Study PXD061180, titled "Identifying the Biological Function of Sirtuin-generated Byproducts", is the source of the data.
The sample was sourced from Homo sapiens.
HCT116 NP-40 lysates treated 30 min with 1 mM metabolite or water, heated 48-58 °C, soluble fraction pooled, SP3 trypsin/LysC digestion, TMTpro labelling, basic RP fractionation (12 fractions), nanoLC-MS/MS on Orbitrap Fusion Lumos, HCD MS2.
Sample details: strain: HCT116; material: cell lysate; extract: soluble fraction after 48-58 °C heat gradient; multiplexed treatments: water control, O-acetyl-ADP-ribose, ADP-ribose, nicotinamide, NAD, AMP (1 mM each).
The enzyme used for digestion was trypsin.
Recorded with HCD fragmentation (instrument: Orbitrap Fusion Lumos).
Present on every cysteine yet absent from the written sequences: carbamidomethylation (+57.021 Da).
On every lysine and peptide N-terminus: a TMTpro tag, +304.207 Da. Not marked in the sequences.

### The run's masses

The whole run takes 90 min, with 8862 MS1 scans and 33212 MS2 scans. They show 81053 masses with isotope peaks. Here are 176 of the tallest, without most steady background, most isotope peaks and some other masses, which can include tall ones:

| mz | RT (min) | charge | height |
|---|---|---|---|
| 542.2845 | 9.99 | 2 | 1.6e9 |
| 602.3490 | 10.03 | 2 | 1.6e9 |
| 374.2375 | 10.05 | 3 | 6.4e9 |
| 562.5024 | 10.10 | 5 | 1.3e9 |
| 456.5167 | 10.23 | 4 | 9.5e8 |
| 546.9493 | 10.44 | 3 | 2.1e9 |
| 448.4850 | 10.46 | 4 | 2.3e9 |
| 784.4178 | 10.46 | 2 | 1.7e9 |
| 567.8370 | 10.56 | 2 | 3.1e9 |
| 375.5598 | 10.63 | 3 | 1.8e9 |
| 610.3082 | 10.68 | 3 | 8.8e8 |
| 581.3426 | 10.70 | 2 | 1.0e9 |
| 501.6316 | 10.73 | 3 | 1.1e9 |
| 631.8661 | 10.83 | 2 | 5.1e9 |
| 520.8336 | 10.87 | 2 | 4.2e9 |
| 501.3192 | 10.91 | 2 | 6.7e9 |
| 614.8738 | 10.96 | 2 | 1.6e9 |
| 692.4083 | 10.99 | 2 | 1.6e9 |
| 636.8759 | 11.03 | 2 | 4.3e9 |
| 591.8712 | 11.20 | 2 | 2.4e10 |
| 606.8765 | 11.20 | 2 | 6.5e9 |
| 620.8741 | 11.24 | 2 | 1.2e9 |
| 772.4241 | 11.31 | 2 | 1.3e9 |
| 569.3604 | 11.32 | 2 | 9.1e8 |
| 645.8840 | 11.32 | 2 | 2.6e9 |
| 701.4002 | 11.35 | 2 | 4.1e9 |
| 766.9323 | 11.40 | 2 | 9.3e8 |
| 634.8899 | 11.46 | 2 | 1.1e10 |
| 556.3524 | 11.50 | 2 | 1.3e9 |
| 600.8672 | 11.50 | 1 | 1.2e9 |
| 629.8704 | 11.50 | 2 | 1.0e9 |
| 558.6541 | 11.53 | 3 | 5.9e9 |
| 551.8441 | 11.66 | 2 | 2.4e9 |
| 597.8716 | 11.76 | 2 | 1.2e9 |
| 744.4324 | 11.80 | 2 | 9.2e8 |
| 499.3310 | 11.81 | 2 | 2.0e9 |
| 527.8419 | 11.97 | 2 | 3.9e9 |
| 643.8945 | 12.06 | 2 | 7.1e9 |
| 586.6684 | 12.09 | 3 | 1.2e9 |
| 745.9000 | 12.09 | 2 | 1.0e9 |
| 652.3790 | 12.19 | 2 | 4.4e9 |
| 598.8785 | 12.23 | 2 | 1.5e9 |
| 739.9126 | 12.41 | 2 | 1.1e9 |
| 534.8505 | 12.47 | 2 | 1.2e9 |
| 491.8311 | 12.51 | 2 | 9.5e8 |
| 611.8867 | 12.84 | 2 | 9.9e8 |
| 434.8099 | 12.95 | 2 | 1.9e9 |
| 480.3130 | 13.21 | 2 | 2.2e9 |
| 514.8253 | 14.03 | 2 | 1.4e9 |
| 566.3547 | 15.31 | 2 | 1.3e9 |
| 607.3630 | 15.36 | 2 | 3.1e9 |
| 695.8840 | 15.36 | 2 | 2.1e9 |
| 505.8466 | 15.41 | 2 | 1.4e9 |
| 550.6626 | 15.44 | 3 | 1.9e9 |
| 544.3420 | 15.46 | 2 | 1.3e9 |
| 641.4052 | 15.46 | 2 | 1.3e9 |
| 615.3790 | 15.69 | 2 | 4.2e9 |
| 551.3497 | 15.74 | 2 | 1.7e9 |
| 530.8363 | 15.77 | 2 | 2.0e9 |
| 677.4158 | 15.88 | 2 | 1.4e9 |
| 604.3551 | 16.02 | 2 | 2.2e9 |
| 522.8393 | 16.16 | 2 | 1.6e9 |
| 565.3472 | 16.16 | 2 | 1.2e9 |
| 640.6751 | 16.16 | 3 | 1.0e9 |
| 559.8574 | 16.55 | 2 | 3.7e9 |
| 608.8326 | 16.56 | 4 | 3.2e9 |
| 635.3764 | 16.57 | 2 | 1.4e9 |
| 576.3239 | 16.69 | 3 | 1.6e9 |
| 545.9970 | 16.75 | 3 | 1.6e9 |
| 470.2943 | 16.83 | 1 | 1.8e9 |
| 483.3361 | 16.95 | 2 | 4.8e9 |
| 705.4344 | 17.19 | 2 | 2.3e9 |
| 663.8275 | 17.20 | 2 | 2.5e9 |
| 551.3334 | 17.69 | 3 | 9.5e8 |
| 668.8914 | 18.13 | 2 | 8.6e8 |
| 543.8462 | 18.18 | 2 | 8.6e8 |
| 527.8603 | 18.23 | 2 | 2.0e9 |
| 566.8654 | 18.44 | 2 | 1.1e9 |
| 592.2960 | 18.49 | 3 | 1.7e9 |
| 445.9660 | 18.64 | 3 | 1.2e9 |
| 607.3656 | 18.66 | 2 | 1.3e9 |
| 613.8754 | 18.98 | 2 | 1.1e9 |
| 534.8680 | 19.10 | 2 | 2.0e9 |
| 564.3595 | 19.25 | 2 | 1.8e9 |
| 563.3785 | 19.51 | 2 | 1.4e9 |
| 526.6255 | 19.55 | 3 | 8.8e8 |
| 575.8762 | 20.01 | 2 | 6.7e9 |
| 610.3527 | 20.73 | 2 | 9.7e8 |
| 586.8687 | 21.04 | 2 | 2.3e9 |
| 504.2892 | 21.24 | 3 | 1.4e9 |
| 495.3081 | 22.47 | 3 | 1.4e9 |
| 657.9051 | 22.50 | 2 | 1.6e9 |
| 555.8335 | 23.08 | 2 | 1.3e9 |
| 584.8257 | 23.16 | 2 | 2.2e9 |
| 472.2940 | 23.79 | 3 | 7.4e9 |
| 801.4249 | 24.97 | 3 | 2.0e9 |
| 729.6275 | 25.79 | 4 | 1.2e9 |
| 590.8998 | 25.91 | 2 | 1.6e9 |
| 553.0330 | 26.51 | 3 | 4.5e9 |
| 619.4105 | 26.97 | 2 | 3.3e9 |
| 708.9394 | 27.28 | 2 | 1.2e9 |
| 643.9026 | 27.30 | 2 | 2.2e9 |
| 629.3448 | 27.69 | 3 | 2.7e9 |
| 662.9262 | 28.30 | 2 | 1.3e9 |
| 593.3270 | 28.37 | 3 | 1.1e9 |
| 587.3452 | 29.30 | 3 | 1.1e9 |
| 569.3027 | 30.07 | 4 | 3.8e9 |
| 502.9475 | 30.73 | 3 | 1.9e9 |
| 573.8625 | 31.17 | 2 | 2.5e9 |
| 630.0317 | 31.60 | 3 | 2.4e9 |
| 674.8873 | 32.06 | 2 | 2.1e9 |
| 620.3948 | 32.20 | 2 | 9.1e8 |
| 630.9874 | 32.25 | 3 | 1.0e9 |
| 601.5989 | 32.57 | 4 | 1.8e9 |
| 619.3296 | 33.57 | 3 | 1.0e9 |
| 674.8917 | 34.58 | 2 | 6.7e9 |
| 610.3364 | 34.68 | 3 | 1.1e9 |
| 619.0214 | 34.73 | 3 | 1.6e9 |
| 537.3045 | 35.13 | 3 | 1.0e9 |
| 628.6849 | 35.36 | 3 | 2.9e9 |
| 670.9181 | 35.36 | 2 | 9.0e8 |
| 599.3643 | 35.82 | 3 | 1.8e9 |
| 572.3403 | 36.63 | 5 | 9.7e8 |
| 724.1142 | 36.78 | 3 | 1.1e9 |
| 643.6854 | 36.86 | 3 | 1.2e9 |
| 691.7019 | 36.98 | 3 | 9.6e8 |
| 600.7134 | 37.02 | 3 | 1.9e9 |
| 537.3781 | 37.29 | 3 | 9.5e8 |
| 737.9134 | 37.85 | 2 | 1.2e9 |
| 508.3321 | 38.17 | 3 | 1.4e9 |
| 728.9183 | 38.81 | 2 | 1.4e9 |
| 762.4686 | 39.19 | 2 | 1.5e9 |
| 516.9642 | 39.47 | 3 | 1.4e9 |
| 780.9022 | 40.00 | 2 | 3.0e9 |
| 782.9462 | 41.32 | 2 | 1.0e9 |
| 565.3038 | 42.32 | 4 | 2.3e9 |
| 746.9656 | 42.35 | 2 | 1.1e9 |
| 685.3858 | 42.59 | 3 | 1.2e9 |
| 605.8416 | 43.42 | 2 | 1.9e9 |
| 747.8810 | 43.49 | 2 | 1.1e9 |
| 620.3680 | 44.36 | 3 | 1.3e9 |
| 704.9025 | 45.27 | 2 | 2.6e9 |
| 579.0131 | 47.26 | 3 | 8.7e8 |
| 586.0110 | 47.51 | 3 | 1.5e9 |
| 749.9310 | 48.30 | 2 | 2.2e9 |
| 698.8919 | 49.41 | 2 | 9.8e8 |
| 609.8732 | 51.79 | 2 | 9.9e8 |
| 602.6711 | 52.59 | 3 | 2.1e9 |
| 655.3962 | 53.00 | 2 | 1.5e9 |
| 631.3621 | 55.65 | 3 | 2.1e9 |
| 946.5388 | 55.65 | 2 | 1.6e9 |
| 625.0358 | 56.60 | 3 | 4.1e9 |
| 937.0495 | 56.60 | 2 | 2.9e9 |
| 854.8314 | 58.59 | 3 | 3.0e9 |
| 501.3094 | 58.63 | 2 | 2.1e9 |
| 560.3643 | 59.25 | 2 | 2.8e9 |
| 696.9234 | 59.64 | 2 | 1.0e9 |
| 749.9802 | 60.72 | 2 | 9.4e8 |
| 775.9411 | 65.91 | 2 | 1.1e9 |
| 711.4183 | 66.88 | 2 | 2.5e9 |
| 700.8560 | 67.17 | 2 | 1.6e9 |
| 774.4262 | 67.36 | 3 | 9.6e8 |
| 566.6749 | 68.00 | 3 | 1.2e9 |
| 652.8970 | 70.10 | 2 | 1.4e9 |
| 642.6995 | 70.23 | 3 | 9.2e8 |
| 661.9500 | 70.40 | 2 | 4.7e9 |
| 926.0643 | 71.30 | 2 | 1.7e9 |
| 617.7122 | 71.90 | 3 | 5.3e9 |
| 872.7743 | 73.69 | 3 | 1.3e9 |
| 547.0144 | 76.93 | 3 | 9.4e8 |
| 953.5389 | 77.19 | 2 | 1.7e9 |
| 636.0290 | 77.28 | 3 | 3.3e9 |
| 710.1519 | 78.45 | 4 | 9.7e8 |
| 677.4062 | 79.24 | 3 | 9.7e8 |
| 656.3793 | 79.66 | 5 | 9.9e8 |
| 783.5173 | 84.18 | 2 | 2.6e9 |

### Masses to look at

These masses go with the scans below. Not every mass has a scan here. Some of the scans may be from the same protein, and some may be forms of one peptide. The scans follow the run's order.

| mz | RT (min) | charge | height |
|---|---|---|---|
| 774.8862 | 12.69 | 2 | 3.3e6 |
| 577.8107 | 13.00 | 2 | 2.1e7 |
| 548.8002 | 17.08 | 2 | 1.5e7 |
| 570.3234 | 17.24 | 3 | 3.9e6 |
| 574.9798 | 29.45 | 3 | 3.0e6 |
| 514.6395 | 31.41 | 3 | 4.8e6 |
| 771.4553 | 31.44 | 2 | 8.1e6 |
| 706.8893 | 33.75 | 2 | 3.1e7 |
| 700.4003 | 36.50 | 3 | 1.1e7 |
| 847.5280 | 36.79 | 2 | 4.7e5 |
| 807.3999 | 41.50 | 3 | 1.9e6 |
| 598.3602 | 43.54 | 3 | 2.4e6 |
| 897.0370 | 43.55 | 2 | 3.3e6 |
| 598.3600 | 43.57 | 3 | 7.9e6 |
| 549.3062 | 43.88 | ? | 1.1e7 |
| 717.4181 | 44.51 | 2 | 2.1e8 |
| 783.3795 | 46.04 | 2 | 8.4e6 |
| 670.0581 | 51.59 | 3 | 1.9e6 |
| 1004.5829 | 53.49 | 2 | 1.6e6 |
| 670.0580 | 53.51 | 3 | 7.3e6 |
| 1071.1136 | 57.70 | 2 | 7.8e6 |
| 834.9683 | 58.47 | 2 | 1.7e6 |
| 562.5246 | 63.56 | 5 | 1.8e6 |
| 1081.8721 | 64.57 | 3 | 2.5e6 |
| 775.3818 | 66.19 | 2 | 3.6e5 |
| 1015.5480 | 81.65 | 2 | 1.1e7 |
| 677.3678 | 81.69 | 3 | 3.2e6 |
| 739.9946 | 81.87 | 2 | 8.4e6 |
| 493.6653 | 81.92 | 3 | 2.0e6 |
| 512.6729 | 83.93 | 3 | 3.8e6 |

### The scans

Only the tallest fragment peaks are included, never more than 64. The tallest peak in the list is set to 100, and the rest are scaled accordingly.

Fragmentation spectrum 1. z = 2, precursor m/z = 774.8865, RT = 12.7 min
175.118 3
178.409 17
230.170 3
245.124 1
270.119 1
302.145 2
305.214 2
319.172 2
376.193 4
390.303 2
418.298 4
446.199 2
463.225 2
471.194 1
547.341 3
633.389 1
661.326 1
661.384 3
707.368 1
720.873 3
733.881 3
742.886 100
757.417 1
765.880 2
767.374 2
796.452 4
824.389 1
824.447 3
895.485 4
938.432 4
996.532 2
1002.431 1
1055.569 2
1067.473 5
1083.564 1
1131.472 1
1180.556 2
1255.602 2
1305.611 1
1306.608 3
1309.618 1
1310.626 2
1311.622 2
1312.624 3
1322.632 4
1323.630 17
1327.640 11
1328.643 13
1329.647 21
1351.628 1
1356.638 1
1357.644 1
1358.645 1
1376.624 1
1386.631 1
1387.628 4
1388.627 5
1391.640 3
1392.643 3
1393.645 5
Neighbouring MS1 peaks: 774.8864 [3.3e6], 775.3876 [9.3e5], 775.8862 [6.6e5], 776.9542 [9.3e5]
Marked peaks:
y(1) +R 175.12
y(3) +GS 319.17
y(9) 1002.43
y(10) +E 1131.47
b(1) +L 418.30
b(2) +E 547.34
b(3) +N 661.38
b(4) +Y 824.45
b(5) +A 895.49
b(6) +T 996.53
b(7) +S 1083.56
y(2)-NH3 245.12
y(3)-NH3 302.15
y(7)-CH4SO 661.33
y(8)-CH4SO 824.39
y(9)-CH4SO 938.43
y(10)-CH4SO 1067.47
b(10)-H2O 1356.64
a(1) 390.30
a(3) 633.39
a(4) 796.45
a(7) 1055.57
parent-CH4SO^2 742.89
parent-H2O^2 765.88
intact tag 305.21
b(10)-H2O isotope 1357.64
b(10)-H2O 2nd isotope 1358.65
Rank 1: LENYATSM(ox)GSR, high, 90%
From: T-complex protein 1 subunit alpha (TCP1, P17987)

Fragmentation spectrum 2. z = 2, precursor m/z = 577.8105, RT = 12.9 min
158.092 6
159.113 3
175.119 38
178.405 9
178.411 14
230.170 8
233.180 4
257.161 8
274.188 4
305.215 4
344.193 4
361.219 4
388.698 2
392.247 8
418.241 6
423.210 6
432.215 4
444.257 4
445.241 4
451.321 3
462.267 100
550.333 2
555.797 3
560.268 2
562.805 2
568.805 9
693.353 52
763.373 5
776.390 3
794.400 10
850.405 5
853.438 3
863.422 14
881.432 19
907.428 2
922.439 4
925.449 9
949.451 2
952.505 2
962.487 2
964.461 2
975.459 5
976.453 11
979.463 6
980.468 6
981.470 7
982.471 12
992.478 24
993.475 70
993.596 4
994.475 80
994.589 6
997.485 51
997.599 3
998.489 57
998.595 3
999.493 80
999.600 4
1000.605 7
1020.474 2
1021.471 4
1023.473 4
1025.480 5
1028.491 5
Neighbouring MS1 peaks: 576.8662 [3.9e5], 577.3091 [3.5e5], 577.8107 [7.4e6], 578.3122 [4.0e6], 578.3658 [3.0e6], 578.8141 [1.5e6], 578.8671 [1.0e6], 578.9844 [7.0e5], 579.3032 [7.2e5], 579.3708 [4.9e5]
Marked peaks:
y(1) +R 175.12
y(2) +V 274.19
y(3) +S 361.22
y(4) +T 462.27
y(6) +WD 763.37
b(1) +S 392.25
b(3) +WD 693.35
b(4) +T 794.40
b(5) +S 881.43
y(1)-NH3 158.09
y(2)-NH3 257.16
y(3)-NH3 344.19
y(4)-H2O 444.26
y(4)-NH3 445.24
y(5)-NH3 560.27
b(4)-H2O 776.39
b(5)-H2O 863.42
b(6)-H2O 962.49
a(2) 550.33
a(5) 853.44
parent-H2O^2 568.81
intact tag 305.22
Rank 1: SWDTSVR, very high, 99%
From: Mitotic checkpoint protein BUB3 (BUB3, O43684)

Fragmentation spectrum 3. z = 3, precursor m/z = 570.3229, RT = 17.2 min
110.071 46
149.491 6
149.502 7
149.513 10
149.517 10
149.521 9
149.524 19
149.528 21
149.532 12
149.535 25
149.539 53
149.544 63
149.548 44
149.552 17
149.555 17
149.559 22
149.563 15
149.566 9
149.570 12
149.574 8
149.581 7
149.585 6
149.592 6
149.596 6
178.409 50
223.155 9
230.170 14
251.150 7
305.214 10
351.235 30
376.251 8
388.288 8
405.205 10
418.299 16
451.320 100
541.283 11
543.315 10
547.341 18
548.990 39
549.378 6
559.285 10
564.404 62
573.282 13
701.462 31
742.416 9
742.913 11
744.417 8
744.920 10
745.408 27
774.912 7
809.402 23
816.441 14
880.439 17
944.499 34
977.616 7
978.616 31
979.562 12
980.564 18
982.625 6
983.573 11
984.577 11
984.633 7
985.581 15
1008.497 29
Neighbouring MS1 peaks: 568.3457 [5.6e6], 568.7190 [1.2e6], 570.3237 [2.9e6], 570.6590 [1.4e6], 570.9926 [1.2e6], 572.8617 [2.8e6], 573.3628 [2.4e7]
Marked peaks:
y(1) +K 451.32
y(2) +I 564.40
y(3) +H 701.46
y(3)^2 351.24
b(1) +L 418.30
b(2) +E 547.34
b(4) +M(ox)D 809.40
b(5) +A 880.44
b(6) +Q 1008.50
b(7)^2 +H 573.28
b(4)-CH4SO 745.41
b(5)-CH4SO 816.44
b(6)-CH4SO 944.50
parent-CH4SO^3 548.99
imm. H 110.07
intact tag 305.21
Rank 1: LEM(ox)DAQHIK, very high, 99%
From: GRIP and coiled-coil domain-containing protein 2 (GCC2, Q8IWJ2)

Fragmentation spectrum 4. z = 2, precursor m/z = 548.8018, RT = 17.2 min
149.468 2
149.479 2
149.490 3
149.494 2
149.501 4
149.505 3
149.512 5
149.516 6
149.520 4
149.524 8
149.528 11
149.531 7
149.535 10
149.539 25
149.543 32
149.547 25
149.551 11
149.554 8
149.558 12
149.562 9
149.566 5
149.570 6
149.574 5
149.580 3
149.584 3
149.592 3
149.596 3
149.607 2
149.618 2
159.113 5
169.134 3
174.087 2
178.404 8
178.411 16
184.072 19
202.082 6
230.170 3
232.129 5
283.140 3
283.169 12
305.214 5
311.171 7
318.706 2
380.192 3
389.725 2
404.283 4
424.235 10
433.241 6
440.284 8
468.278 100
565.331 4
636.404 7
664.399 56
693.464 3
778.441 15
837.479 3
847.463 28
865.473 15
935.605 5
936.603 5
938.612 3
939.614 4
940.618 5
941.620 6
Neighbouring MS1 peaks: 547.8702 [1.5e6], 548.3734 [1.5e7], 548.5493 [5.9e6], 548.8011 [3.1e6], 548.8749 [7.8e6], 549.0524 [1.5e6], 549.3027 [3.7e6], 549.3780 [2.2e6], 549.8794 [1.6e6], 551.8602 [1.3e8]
Marked peaks:
y(2) +VN 232.13
b(1) +Y 468.28
b(2) +P 565.33
b(3) +V 664.40
b(4) +N 778.44
b(5) +S 865.47
b(5)-H2O 847.46
a(1) 440.28
a(3) 636.40
a(5) 837.48
internal-PVN 311.17
intact tag 305.21
Rank 1: YPVNSVN, high, 90%
From: T-complex protein 1 subunit alpha (TCP1, P17987)

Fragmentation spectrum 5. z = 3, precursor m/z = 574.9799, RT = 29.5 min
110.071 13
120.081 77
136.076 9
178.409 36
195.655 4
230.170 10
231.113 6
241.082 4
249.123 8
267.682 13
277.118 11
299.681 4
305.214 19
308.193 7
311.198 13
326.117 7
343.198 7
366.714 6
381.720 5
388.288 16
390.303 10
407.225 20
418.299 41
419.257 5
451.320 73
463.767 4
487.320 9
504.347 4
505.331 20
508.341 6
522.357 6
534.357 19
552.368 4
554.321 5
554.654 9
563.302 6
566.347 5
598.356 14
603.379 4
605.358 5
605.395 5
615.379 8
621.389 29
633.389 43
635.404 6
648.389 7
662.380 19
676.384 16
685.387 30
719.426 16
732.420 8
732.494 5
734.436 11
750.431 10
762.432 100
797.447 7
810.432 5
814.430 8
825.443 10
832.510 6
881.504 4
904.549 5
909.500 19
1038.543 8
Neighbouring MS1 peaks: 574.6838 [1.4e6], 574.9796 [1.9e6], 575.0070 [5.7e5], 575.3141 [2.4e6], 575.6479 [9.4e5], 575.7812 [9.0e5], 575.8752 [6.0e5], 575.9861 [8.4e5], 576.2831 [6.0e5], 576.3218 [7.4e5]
Marked peaks:
y(1) +K 451.32
y(2) +M(ox) 598.36
y(2)^2 299.68
y(3) +S 685.39
y(3)^2 343.20
y(4) +E 814.43
b(1) +I 418.30
b(2) +S 505.33
b(3) +Q 633.39
b(4) +E 762.43
b(5) +F 909.50
b(6) +E 1038.54
y(2)-CH4SO 534.36
y(2)-CH4SO^2 267.68
y(3)-CH4SO 621.39
y(3)-CH4SO^2 311.20
y(4)-CH4SO 750.43
b(2)-H2O 487.32
b(3)-H2O 615.38
a(1) 390.30
a(3) 605.40
a(4) 734.44
a(5) 881.50
internal-EF-CO 249.12
internal-EF 277.12
imm. F 120.08
intact tag 305.21
Rank 1: ISQEFESM(ox)K, very high, 99%
From: GRIP and coiled-coil domain-containing protein 2 (GCC2, Q8IWJ2)

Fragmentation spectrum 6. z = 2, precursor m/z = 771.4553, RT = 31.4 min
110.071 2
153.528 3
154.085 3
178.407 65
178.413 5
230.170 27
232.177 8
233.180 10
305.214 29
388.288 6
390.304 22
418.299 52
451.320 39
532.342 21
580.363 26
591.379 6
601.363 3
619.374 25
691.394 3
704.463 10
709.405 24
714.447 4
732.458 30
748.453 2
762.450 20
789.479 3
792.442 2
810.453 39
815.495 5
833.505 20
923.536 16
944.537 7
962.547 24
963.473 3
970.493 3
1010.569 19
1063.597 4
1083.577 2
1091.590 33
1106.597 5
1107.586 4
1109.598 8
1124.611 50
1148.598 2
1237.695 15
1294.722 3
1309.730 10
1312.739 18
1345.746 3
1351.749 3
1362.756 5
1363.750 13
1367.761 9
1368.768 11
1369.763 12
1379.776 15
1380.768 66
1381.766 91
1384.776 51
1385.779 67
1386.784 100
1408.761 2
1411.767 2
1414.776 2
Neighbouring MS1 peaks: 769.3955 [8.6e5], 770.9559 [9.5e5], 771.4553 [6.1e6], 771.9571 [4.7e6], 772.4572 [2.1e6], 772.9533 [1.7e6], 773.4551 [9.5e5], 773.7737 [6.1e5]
Marked peaks:
y(1) +K 451.32
y(2) +E 580.36
y(3) +E 709.41
y(4) +T 810.45
y(5) +L 923.54
y(6) +S 1010.57
y(7) +N 1124.61
b(1) +I 418.30
b(2) +N 532.34
b(3) +S 619.37
b(4) +L 732.46
b(5) +T 833.51
b(6) +E 962.55
b(7) +E 1091.59
y(3)-H2O 691.39
y(4)-H2O 792.44
y(7)-H2O 1106.60
y(7)-NH3 1107.59
b(3)-H2O 601.36
b(4)-H2O 714.45
b(5)-H2O 815.50
b(6)-H2O 944.54
a(1) 390.30
a(3) 591.38
a(4) 704.46
a(7) 1063.60
parent-H2O^2 762.45
intact tag 305.21
Rank 1: INSLTEEK, very high, 99%
From: GRIP and coiled-coil domain-containing protein 2 (GCC2, Q8IWJ2)

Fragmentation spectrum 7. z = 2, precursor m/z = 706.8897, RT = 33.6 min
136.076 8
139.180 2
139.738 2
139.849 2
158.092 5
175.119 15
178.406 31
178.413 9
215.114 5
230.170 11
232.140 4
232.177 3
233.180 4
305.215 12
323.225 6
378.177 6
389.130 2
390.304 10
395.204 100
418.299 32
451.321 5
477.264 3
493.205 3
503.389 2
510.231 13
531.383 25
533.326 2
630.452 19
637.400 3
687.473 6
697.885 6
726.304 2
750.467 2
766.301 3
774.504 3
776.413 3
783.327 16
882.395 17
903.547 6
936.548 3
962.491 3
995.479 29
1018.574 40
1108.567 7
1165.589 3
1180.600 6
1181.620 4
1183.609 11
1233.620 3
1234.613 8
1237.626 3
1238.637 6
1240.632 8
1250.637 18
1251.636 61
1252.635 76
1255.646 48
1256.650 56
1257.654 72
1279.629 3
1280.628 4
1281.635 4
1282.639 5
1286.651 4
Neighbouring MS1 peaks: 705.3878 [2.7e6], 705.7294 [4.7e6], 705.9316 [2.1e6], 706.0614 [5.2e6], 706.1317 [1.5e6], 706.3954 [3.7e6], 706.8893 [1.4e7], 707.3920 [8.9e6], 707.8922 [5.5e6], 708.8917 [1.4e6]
Marked peaks:
y(1) +R 175.12
y(2) +G 232.14
y(3) +Y 395.20
y(4) +D 510.23
y(6) +SE 726.30
y(7) +G 783.33
y(8) +V 882.40
y(9) +L 995.48
b(1) +L 418.30
b(2) +L 531.38
b(3) +V 630.45
b(4) +G 687.47
b(5) +S 774.50
b(6) +E 903.55
b(7) +D 1018.57
y(1)-NH3 158.09
y(2)-NH3 215.11
y(3)-NH3 378.18
y(4)-NH3 493.21
y(7)-NH3 766.30
a(1) 390.30
a(2) 503.39
parent-H2O^2 697.89
internal-GSED 389.13
imm. Y 136.08
intact tag 305.22
Rank 1: LLVGSEDYGR, very high, 99%
From: Spectrin alpha chain, non-erythrocytic 1 (SPTAN1, Q13813)

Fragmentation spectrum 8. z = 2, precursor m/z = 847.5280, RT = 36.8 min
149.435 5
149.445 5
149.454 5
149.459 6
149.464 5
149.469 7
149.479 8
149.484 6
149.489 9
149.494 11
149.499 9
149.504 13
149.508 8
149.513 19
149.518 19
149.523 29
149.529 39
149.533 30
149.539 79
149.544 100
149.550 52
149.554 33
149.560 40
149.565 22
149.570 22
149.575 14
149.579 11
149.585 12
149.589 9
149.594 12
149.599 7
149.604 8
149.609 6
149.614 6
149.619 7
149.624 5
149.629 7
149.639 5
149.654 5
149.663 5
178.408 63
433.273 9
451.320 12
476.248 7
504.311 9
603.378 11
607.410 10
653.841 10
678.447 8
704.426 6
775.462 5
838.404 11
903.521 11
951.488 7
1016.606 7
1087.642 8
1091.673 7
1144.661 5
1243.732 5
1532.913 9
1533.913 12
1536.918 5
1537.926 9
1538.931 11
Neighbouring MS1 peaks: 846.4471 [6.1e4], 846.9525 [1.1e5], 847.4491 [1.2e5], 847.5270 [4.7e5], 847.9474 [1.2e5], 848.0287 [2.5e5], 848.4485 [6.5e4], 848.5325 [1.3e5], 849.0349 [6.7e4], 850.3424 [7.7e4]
Marked peaks:
y(1) +K 451.32
y(3) +GV 607.41
y(4) +A 678.45
y(8) 1091.67
b(1) +Q 433.27
b(2) +A 504.31
b(3) +V 603.38
b(4) +T 704.43
b(5) +A 775.46
b(6) +Q 903.52
b(7) +L 1016.61
b(8) +A 1087.64
b(9) +G 1144.66
b(10) +V 1243.73
Rank 1: QAVTAQLAGVK, high, 90%
From: Tudor domain-containing protein 7 (TDRD7, Q8NHU6)

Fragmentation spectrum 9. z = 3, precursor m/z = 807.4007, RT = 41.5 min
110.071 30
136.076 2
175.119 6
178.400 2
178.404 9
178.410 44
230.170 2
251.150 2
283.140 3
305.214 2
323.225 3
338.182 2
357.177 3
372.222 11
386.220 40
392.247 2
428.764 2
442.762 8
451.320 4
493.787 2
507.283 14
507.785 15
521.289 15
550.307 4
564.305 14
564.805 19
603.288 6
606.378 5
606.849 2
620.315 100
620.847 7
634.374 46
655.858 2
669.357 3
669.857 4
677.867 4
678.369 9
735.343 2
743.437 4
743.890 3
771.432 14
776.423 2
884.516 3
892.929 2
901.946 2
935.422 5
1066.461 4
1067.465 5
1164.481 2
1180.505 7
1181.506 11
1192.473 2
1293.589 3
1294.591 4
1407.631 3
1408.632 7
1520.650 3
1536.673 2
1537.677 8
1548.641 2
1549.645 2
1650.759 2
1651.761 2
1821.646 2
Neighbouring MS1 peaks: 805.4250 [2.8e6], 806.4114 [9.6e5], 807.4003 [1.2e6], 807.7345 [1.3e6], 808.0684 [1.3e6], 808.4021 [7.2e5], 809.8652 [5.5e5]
Marked peaks:
y(1) +R 175.12
y(2) +Y 338.18
y(5) +PGQ 620.32
y(6) +D 735.34
y(8) +EA 935.42
y(9) +M 1066.46
y(10) +N 1180.51
y(11) +L 1293.59
y(12) +N 1407.63
y(13) +E 1536.67
b(1) +S 392.25
b(2) +E 521.29
b(3) +L 634.37
b(4) +H 771.43
b(4)^2 386.22
b(5) +I 884.52
b(5)^2 442.76
b(6)^2 +E 507.28
b(7)^2 +N 564.31
b(8)^2 +L 620.85
b(9)^2 +N 677.87
y(5)-NH3 603.29
b(9)-NH3^2 669.36
a(3) 606.38
a(4) 743.44
internal-LH 251.15
internal-PGQ 283.14
internal-IEN 357.18
imm. H 110.07
imm. Y 136.08
intact tag 305.21
b(6)^2 isotope 507.79
b(7)^2 isotope 564.81
b(9)-NH3^2 isotope 669.86
y(9) isotope 1067.47
y(11) isotope 1294.59
Rank 1: SELHIENLNMEADPGQYR, very high, 99%
From: Basigin (BSG, P35613)

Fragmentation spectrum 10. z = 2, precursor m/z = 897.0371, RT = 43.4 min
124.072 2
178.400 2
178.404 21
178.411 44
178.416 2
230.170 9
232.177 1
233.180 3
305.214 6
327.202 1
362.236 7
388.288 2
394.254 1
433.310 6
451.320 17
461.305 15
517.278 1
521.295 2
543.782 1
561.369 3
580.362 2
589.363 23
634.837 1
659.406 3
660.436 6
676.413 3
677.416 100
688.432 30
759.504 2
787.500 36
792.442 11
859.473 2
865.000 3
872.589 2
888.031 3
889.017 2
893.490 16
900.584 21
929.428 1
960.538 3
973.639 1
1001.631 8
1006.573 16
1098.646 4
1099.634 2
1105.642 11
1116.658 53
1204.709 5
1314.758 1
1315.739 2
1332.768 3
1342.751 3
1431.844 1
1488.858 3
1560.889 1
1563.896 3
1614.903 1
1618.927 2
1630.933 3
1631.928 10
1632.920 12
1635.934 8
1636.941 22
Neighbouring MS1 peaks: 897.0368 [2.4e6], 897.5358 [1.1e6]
Marked peaks:
y(1) +K 451.32
y(2) +E 580.36
y(3) +P 677.42
y(4) +D 792.44
y(5) +T 893.49
y(6) +I 1006.57
y(7) +V 1105.64
y(8) +V 1204.71
y(9) +Q 1332.77
y(10) +V 1431.84
b(1) +G 362.24
b(2) +V 461.31
b(3) +Q 589.36
b(4) +V 688.43
b(5) +V 787.50
b(6) +I 900.58
b(7) +T 1001.63
b(8) +D 1116.66
b(10) +PE 1342.75
y(3)-H2O 659.41
y(9)-H2O 1314.76
y(9)-NH3 1315.74
b(8)-H2O 1098.65
b(8)-NH3 1099.63
a(2) 433.31
a(3) 561.37
a(4) 660.44
a(5) 759.50
a(6) 872.59
a(7) 973.64
parent-H2O^2 888.03
internal-VQV 327.20
intact tag 305.21
Rank 1: GVQVVITDPEK, very high, 99%
From: T-complex protein 1 subunit alpha (TCP1, P17987)

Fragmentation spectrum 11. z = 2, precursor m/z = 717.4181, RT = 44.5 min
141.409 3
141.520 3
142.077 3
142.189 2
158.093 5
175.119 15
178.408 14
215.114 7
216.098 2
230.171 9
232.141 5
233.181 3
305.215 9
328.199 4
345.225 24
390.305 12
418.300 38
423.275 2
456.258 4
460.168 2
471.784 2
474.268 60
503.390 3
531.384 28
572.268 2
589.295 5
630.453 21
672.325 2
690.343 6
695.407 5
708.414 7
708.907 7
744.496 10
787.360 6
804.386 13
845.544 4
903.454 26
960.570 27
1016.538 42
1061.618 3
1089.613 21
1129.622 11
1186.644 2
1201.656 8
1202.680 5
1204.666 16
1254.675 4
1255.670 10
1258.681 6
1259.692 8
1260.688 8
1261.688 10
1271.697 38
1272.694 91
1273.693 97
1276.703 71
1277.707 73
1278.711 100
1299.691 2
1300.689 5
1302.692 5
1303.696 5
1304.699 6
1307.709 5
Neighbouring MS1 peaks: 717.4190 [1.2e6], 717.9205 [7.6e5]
Marked peaks:
y(1) +R 175.12
y(2) +G 232.14
y(3) +L 345.23
y(4) +E 474.27
y(5) +D 589.30
y(6) +T 690.34
y(7) +N 804.39
y(8) +V 903.45
y(9) +I 1016.54
b(1) +L 418.30
b(2) +I 531.38
b(3) +V 630.45
b(4) +N 744.50
b(5) +T 845.54
b(6) +D 960.57
b(7) +E 1089.61
y(1)-NH3 158.09
y(2)-NH3 215.11
y(3)-NH3 328.20
y(4)-H2O 456.26
y(5)-NH3 572.27
y(7)-NH3 787.36
a(1) 390.31
a(2) 503.39
a(7) 1061.62
parent-H2O^2 708.41
parent-NH3^2 708.91
internal-NTDE 460.17
intact tag 305.22
Rank 1: LIVNTDELGR, very high, 99%
From: T-complex protein 1 subunit alpha (TCP1, P17987)

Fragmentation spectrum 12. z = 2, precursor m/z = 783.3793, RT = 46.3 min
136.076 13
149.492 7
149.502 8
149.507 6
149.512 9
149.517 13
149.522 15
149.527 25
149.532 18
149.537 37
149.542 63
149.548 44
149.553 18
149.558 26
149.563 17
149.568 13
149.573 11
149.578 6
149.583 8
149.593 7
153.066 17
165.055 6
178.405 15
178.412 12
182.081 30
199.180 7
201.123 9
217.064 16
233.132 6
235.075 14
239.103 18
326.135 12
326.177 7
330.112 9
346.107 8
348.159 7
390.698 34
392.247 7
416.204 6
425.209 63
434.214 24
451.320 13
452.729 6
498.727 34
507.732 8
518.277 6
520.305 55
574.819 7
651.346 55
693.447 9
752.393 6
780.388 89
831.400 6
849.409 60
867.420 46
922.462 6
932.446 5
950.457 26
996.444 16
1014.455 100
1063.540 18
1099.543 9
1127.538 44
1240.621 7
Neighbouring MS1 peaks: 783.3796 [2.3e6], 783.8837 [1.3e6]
Marked peaks:
y(1) +Y 182.08
y(2) +G 239.10
y(3) +S 326.14
b(1) +S 392.25
b(2) +Q 520.31
b(3) +M 651.35
b(4) +E 780.39
b(5) +S 867.42
b(6) +M(ox) 1014.46
b(7) +L 1127.54
b(8) +I 1240.62
b(5)-H2O 849.41
b(6)-CH4SO 950.46
b(6)-H2O 996.44
b(7)-CH4SO 1063.54
a(4) 752.39
a(7) 1099.54
internal-IS 201.12
internal-SM(ox)-H2O 217.06
internal-SM(ox) 235.08
internal-SM(ox)L 348.16
imm. Y 136.08
Rank 1: SQMESM(ox)LISGY, very high, 99%
From: T-complex protein 1 subunit alpha (TCP1, P17987)

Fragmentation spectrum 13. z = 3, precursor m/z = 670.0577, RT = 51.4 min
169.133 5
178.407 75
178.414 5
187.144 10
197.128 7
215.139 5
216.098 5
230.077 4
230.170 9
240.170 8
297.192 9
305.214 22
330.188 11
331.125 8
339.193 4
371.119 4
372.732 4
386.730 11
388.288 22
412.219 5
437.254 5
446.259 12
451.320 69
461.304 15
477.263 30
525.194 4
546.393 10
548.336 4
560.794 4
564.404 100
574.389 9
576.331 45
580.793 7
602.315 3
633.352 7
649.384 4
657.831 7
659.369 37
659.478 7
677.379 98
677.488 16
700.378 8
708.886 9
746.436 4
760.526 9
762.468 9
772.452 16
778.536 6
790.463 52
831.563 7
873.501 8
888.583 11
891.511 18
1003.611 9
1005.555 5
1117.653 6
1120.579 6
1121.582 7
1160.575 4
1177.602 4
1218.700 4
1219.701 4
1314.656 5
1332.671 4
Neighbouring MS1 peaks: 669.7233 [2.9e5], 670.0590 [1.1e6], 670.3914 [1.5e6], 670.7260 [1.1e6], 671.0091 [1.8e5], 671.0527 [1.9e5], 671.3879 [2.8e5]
Marked peaks:
y(1) +K 451.32
y(2) +L 564.40
y(3) +I 677.49
y(4) +T(-h2o) 760.53
y(5) +A 831.56
y(6) +G 888.58
y(7) +D 1003.61
y(8) +N 1117.65
y(9) +T 1218.70
b(2) +GD 477.26
b(3) +V 576.33
b(4) +T 677.38
b(5) +I 790.46
b(6) +T 891.51
b(7) +N 1005.56
b(8) +D 1120.58
b(9) +G 1177.60
y(2)-H2O 546.39
y(3)-H2O 659.48
b(4)-H2O 659.37
b(5)-H2O 772.45
b(6)-H2O 873.50
b(9)-NH3 1160.58
b(11)-NH3 1314.66
a(3) 548.34
a(4) 649.38
a(5) 762.47
internal-T(-h2o)I-CO 169.13
internal-TI-CO 187.14
internal-T(-h2o)I 197.13
internal-TI 215.14
internal-TN 216.10
internal-ND 230.08
internal-TND 331.13
intact tag 305.21
b(8) isotope 1121.58
y(9) isotope 1219.70
Rank 1: GDVTITNDGAT(-h2o)ILK, moderate, 80%
From: T-complex protein 1 subunit alpha (TCP1, P17987) (or a close relative), if the peptide is right

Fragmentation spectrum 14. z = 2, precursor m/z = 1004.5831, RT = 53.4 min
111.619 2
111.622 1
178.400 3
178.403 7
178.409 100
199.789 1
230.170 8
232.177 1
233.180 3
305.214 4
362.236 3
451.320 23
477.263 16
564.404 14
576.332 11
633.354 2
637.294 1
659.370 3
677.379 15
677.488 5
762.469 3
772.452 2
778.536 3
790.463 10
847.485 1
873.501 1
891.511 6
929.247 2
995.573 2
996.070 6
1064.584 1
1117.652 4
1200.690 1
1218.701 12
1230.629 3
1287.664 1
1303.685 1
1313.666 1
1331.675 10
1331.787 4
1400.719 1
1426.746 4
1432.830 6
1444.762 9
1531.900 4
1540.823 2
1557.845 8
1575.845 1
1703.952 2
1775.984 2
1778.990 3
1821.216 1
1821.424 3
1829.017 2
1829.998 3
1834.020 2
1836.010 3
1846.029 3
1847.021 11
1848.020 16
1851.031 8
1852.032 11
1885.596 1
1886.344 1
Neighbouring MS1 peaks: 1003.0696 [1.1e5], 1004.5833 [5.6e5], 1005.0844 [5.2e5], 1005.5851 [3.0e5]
Marked peaks:
y(1) +K 451.32
y(2) +L 564.40
y(3) +I 677.49
y(4) +T 778.54
y(8) 1117.65
y(9) +T 1218.70
y(10) +I 1331.79
y(11) +T 1432.83
y(12) +V 1531.90
b(1) +G 362.24
b(2) +D 477.26
b(3) +V 576.33
b(4) +T 677.38
b(5) +I 790.46
b(6) +T 891.51
b(10) 1230.63
b(11) +T 1331.68
b(12) +I 1444.76
b(13) +L 1557.85
y(9)-H2O 1200.69
b(4)-H2O 659.37
b(5)-H2O 772.45
b(6)-H2O 873.50
b(11)-H2O 1313.67
b(12)-H2O 1426.75
b(13)-NH3 1540.82
a(5) 762.47
a(11) 1303.69
parent-H2O^2 995.57
parent-NH3^2 996.07
intact tag 305.21
Rank 1: GDVTITND(-h2o)GATILK, high, 85%
From: T-complex protein 1 subunit alpha (TCP1, P17987) (or a close relative)

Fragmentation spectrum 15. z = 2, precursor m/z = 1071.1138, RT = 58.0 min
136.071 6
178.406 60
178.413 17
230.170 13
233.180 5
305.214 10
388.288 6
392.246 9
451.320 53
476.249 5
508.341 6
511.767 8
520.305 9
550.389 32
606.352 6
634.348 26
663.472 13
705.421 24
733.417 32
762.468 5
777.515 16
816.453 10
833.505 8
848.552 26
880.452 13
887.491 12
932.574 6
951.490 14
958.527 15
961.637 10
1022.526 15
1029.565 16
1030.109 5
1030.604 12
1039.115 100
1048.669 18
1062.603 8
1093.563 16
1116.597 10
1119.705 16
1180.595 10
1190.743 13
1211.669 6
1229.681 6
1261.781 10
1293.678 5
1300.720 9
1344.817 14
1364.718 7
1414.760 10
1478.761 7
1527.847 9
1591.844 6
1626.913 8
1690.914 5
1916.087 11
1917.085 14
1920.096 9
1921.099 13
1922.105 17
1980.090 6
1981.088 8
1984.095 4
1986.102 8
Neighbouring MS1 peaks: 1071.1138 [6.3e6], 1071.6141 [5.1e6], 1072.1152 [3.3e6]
Marked peaks:
y(1) +K 451.32
y(2) +V 550.39
y(3) +I 663.47
y(4) +N 777.52
y(5) +A 848.55
y(6) +I 961.64
y(7) +S 1048.67
y(8) +A 1119.71
y(9) +A 1190.74
y(10) +A 1261.78
b(1) +S 392.25
b(2) +Q 520.31
b(3) +N 634.35
b(4) +V 733.42
b(5) +M(ox) 880.45
b(6) +A 951.49
b(7) +A 1022.53
b(8) +A 1093.56
b(9) +S 1180.60
b(10) +I 1293.68
b(11) +A 1364.72
b(12) +N 1478.76
b(13) +I 1591.84
b(14) +V 1690.91
y(11)-CH4SO 1344.82
b(5)-CH4SO 816.45
b(6)-CH4SO 887.49
b(7)-CH4SO 958.53
b(8)-CH4SO 1029.57
b(9)-CH4SO 1116.60
b(10)-CH4SO 1229.68
b(11)-CH4SO 1300.72
b(12)-CH4SO 1414.76
b(13)-CH4SO 1527.85
b(14)-CH4SO 1626.91
a(3) 606.35
a(4) 705.42
parent-CH4SO^2 1039.12
parent-NH3^2 1062.60
intact tag 305.21
Rank 1: SQNVM(ox)AAASIANIVK, very high, 99%
From: T-complex protein 1 subunit alpha (TCP1, P17987)

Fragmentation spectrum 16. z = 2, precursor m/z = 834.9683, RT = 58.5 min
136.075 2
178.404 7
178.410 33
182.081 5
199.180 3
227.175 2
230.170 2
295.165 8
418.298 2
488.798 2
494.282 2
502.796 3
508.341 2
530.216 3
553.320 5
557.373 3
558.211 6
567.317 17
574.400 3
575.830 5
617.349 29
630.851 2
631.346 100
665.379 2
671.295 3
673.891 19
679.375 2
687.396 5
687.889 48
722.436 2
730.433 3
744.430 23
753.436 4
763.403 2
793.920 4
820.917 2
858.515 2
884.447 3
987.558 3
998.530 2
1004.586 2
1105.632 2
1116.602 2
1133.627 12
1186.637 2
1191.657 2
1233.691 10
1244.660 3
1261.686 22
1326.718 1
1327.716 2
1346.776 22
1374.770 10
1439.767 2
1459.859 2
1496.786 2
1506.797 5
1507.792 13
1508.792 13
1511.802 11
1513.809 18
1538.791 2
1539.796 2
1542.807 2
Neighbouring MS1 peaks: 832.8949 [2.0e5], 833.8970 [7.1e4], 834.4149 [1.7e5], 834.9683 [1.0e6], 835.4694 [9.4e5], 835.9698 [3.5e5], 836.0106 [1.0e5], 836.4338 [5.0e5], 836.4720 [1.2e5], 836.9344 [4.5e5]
Marked peaks:
y(1) +Y 182.08
y(2) +L 295.17
b(1) +I 418.30
b(2) +R 574.40
b(6) 1004.59
b(6)^2 502.80
b(7) +E 1133.63
b(7)^2 567.32
b(8) +Q 1261.69
b(8)^2 631.35
b(9) +I 1374.77
b(9)^2 687.89
b(10)^2 +L 744.43
b(2)-NH3 557.37
b(5)-NH3 858.52
b(6)-NH3 987.56
b(6)-NH3^2 494.28
b(7)-NH3 1116.60
b(8)-NH3 1244.66
b(9)-NH3^2 679.38
a(7) 1105.63
a(8) 1233.69
a(9) 1346.78
internal-IL-CO 199.18
internal-IL 227.18
imm. Y 136.08
Rank 1: IRPGFEEQILY, very high, 99%
From: GRIP and coiled-coil domain-containing protein 2 (GCC2, Q8IWJ2)

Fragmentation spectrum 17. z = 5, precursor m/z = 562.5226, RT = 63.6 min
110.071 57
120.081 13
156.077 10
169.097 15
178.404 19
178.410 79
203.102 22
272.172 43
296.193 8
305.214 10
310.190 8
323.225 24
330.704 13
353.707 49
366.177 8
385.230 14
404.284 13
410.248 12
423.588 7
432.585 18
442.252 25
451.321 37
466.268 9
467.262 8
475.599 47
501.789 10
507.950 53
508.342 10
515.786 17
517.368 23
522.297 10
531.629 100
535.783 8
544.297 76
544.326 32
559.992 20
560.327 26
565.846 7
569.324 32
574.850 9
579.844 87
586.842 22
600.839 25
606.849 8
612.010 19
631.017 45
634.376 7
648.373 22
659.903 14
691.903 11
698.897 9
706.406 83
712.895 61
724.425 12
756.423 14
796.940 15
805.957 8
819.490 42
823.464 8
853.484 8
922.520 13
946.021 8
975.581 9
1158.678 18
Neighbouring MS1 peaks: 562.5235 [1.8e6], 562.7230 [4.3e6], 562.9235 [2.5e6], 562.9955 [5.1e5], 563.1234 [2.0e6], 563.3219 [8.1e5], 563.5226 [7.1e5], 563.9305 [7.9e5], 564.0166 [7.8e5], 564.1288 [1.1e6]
Marked peaks:
y(1) +K 451.32
y(2) +G 508.34
y(3)^2 +T(-h2o) 296.19
y(4) +D 706.41
y(4)^2 353.71
y(5) +L 819.49
y(5)^2 410.25
y(7) +GV 975.58
b(7)^2 544.33
b(8) +A 1158.68
b(8)^2 579.84
b(9)^2 +H 648.37
b(9)^3 432.59
b(10)^2 +E 712.90
b(10)^3 475.60
b(11)^3 +P 507.95
b(12)^2 +A 796.94
b(12)^3 531.63
b(13)^2 +I 853.48
b(13)^3 569.32
b(14)^3 +Q 612.01
b(15)^2 +G 946.02
b(15)^3 631.02
internal-PA 169.10
internal-PAIQG 467.26
imm. H 110.07
intact tag 305.21
Rank 1: RLEAELAAHEPAIQGVLDT(-h2o)GK, moderate, 75%; else RLEAELAAHEPAIQGVLD(-h2o)TGK, very low, 15%
From: Spectrin alpha chain, non-erythrocytic 1 (SPTAN1, Q13813)

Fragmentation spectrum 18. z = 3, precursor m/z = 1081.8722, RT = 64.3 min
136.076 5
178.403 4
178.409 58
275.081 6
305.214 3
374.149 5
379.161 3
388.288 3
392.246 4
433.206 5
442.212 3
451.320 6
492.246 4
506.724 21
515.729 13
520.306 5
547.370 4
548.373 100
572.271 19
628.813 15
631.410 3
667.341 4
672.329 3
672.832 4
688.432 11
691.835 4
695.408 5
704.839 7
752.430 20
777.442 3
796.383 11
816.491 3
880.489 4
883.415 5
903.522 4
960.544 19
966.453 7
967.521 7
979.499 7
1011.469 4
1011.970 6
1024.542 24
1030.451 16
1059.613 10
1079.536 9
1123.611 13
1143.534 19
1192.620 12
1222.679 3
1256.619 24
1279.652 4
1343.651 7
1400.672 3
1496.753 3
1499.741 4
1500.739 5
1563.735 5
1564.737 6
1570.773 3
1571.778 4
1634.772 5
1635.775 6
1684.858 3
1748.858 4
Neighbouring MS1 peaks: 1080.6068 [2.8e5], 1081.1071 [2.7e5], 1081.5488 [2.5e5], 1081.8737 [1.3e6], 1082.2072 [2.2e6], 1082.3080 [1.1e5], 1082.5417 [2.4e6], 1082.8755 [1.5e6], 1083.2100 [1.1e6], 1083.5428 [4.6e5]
Marked peaks:
y(1) +K 451.32
y(2) +P 548.37
y(3) +M(ox) 695.41
y(4) +G 752.43
y(5) +Q 880.49
y(6) +S 967.52
y(7) +G 1024.54
y(8) +V 1123.61
y(9) +V 1222.68
y(11) +NC 1496.75
b(1) +S 392.25
b(2) +Q 520.31
b(6) 1030.45
b(7) +L 1143.53
b(8) +I 1256.62
b(9) +S 1343.65
b(10) +G 1400.67
b(11) +Y 1563.74
b(12) +A 1634.77
y(3)-CH4SO 631.41
y(4)-CH4SO 688.43
y(5)-CH4SO 816.49
y(6)-CH4SO 903.52
y(7)-CH4SO 960.54
y(8)-CH4SO 1059.61
internal-NC 275.08
internal-NCV 374.15
internal-SGYA 379.16
imm. Y 136.08
intact tag 305.21
b(11) isotope 1564.74
b(12) isotope 1635.78
Rank 1: SQM(diox)ESMLISGYALNCVVGSQGM(ox)PK, low, 45%; else SQMESM(diox)LISGYALNCVVGSQGM(ox)PK, low, 45%
From: T-complex protein 1 subunit alpha (TCP1, P17987)

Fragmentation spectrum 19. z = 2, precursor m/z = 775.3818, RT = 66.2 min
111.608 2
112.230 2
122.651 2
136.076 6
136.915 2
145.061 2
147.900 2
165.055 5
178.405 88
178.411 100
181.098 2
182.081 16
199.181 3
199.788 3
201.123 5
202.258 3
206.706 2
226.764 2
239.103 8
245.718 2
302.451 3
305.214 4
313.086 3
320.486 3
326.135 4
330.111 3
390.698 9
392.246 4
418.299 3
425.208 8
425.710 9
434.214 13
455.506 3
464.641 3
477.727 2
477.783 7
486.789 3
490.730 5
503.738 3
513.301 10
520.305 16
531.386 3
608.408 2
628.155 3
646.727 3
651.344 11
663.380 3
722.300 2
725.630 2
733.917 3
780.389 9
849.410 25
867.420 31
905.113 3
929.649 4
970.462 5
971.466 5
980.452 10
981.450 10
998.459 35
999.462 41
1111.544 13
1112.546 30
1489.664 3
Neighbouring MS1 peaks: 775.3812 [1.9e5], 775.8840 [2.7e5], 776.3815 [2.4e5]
Compared with scan 12, this peptide measures about 15.99 Da lighter. Recurring here: that scan's b(1), b(2), b(3), b(4), b(5), y(1), y(2) and y(3). Moved by the same mass: that scan's b(6) to 998.46, b(7) to 1111.54.
Marked peaks:
y(1) +Y 182.08
y(2) +G 239.10
y(3) +S 326.14
b(1) +S 392.25
b(2) +Q 520.31
b(3) +M 651.34
b(4) +E 780.39
b(5) +S 867.42
b(6) +M 998.46
b(7) +L 1111.54
b(5)-H2O 849.41
b(6)-H2O 980.45
a(6) 970.46
imm. Y 136.08
intact tag 305.21
a(6) isotope 971.47
b(6)-H2O isotope 981.45
b(6) isotope 999.46
Rank 1: SQMESMLISGY, very high, 99%
From: T-complex protein 1 subunit alpha (TCP1, P17987)

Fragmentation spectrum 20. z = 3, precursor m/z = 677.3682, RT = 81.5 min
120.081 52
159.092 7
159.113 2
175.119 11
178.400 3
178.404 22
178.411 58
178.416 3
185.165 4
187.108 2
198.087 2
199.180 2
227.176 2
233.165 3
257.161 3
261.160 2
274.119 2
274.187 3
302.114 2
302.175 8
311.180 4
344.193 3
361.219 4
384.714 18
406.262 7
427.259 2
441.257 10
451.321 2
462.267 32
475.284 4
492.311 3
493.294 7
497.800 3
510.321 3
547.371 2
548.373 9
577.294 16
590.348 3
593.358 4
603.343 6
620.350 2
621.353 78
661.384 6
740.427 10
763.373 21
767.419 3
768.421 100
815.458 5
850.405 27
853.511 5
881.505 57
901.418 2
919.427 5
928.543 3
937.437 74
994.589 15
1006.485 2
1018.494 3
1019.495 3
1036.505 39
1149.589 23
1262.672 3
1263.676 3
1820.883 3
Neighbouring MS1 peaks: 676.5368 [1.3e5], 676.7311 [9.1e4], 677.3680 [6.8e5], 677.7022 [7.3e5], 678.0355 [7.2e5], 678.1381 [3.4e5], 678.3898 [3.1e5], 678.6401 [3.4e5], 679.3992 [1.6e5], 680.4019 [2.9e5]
Compared with scan 2, the neutral mass is about 875.48 Da heavier. The peaks in common include scan 2's y(1), y(2), y(3), y(4) and y(6).
Marked peaks:
y(1) +R 175.12
y(2) +V 274.19
y(3) +S 361.22
y(4) +T 462.27
y(5) +D 577.29
y(6) +W 763.37
y(7) +S 850.41
y(8) +S 937.44
y(9) +V 1036.51
y(10) +L 1149.59
y(11) +L 1262.67
b(1) +T 406.26
b(2) +S 493.29
b(3) +Q 621.35
b(4) +F 768.42
b(5) +L 881.51
b(6) +L 994.59
y(2)-NH3 257.16
y(3)-NH3 344.19
y(8)-H2O 919.43
y(9)-H2O 1018.49
b(2)-H2O 475.28
b(3)-H2O 603.34
a(3) 593.36
a(4) 740.43
a(5) 853.51
internal-VS-CO 159.11
internal-VS 187.11
internal-LL-CO 199.18
internal-LL 227.18
internal-FL-CO 233.17
internal-FL 261.16
internal-SW 274.12
internal-WD 302.11
imm. F 120.08
imm. W 159.09
y(9)-H2O isotope 1019.50
y(11) isotope 1263.68
Rank 1: TSQFLLVSSWDTSVR, very high, 99%
From: Mitotic checkpoint protein BUB3 (BUB3, O43684)

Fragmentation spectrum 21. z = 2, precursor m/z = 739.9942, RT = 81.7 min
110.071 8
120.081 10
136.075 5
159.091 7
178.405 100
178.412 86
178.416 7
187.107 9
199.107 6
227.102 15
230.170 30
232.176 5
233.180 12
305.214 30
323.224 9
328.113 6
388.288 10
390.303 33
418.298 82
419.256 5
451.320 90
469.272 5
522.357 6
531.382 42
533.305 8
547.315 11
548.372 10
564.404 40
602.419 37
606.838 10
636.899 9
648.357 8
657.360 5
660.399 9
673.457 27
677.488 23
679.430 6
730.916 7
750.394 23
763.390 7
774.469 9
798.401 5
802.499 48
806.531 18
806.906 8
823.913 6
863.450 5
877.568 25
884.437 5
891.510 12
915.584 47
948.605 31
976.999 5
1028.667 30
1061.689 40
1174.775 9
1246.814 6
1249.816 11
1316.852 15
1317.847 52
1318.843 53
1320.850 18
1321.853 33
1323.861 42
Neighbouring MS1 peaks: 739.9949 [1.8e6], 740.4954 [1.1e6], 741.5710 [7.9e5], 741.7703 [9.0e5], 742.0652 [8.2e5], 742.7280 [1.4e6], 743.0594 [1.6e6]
Marked peaks:
y(1) +K 451.32
y(2) +L 564.40
y(3) +L 677.49
y(4) +E 806.53
y(5) +A 877.57
y(6) +A 948.61
y(7) +I 1061.69
b(1) +I 418.30
b(2) +I 531.38
b(3) +A 602.42
b(4) +A 673.46
b(5) +E 802.50
b(6) +L 915.58
b(7) +L 1028.67
a(1) 390.30
intact tag 305.21
Rank 1: IIAAELLK, very high, 99%
From: T-complex protein 1 subunit alpha (TCP1, P17987)

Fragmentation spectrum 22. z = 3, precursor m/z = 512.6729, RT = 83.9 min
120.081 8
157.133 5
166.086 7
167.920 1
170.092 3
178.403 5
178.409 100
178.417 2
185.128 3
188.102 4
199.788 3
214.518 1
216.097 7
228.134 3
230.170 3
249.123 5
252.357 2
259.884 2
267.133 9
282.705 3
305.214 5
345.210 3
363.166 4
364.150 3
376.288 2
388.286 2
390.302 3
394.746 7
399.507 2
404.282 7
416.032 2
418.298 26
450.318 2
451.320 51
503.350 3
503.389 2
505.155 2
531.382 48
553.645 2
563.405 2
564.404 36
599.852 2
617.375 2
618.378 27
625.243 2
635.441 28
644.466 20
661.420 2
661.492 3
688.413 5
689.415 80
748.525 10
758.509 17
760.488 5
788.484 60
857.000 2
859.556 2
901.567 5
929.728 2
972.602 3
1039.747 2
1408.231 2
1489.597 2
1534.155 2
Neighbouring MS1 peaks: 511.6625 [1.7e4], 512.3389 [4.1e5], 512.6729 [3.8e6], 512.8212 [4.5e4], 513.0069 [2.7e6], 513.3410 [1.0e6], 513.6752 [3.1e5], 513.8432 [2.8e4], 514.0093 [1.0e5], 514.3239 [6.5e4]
Marked peaks:
y(1) +K 451.32
y(2) +I 564.40
y(2)^2 282.71
y(3) +A 635.44
y(4) +L 748.53
b(1) +V 404.28
b(2) +V 503.35
b(3) +D 618.38
b(4) +A 689.42
b(5) +V 788.48
b(6) +L 901.57
b(7) +A 972.60
a(1) 376.29
a(4) 661.42
a(5) 760.49
internal-LA-CO 157.13
internal-LA 185.13
intact tag 305.21
Rank 1: VVDAVLAIK, very high, 99%
From: T-complex protein 1 subunit alpha (TCP1, P17987)

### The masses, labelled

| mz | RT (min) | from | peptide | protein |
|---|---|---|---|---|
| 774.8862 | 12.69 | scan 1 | LENYATSM(ox)GSR | TCP1 |
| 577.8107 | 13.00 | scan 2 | SWDTSVR | BUB3 |
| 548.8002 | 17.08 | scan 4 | YPVNSVN | TCP1 |
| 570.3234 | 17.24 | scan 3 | LEM(ox)DAQHIK | GCC2 |
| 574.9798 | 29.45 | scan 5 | ISQEFESM(ox)K | GCC2 |
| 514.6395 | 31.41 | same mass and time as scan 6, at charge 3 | INSLTEEK | GCC2 |
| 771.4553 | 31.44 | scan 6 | INSLTEEK | GCC2 |
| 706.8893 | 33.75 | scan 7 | LLVGSEDYGR | SPTAN1 |
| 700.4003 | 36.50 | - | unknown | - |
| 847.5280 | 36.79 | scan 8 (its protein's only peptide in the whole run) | QAVTAQLAGVK | TDRD7 (rests on one peptide) |
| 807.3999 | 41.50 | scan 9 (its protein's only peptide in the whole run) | SELHIENLNMEADPGQYR | BSG (rests on one peptide) |
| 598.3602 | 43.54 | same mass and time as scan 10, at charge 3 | GVQVVITDPEK | TCP1 |
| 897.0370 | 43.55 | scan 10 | GVQVVITDPEK | TCP1 |
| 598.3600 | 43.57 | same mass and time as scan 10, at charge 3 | GVQVVITDPEK | TCP1 |
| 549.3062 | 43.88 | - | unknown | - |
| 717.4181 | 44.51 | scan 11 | LIVNTDELGR | TCP1 |
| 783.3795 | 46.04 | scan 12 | SQMESM(ox)LISGY | TCP1 |
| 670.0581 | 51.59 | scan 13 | GDVTITNDGAT(-h2o)ILK (uncertain) | TCP1 (or a close relative), if the peptide is right |
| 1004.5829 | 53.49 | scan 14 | GDVTITND(-h2o)GATILK | TCP1 (or a close relative) |
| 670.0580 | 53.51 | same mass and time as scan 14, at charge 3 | GDVTITND(-h2o)GATILK | TCP1 (or a close relative) |
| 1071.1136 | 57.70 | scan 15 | SQNVM(ox)AAASIANIVK | TCP1 |
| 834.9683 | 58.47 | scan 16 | IRPGFEEQILY | GCC2 |
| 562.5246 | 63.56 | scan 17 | RLEAELAAHEPAIQGVLDT(-h2o)GK (site uncertain) | SPTAN1 |
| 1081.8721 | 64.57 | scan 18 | SQM(diox)ESMLISGYALNCVVGSQGM(ox)PK (site uncertain) | TCP1 |
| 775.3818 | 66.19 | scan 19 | SQMESMLISGY | TCP1 |
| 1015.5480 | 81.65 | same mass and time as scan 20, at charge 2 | TSQFLLVSSWDTSVR | BUB3 |
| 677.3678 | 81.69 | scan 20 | TSQFLLVSSWDTSVR | BUB3 |
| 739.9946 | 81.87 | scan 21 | IIAAELLK | TCP1 |
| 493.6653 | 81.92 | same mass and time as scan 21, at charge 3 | IIAAELLK | TCP1 |
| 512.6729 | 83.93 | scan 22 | VVDAVLAIK | TCP1 |

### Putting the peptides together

- Scans 1, 4, 10, 11, 12, 14, 15, 18, 19, 21 and 22: 10 peptides of T-complex protein 1 subunit alpha (TCP1, P17987). These scans cover residues 19-33, 50-63, 95-102, 136-145, 172-180, 190-196, 204-227, 249-259 and 423-433 of its 556 residues. 1 of the peptides could also come from a close relative. Scan 13 may belong here too.
- Scans 2 and 20: 2 peptides of Mitotic checkpoint protein BUB3 (BUB3, O43684). These scans cover residues 26-40 of its 328 residues.
- Scans 3, 5, 6 and 16: 4 peptides of GRIP and coiled-coil domain-containing protein 2 (GCC2, Q8IWJ2). These scans cover residues 190-200, 365-373, 501-509 and 589-596 of its 1684 residues.
- Scans 7 and 17: 2 peptides of Spectrin alpha chain, non-erythrocytic 1 (SPTAN1, Q13813). These scans cover residues 1785-1794 and 1808-1828 of its 2472 residues.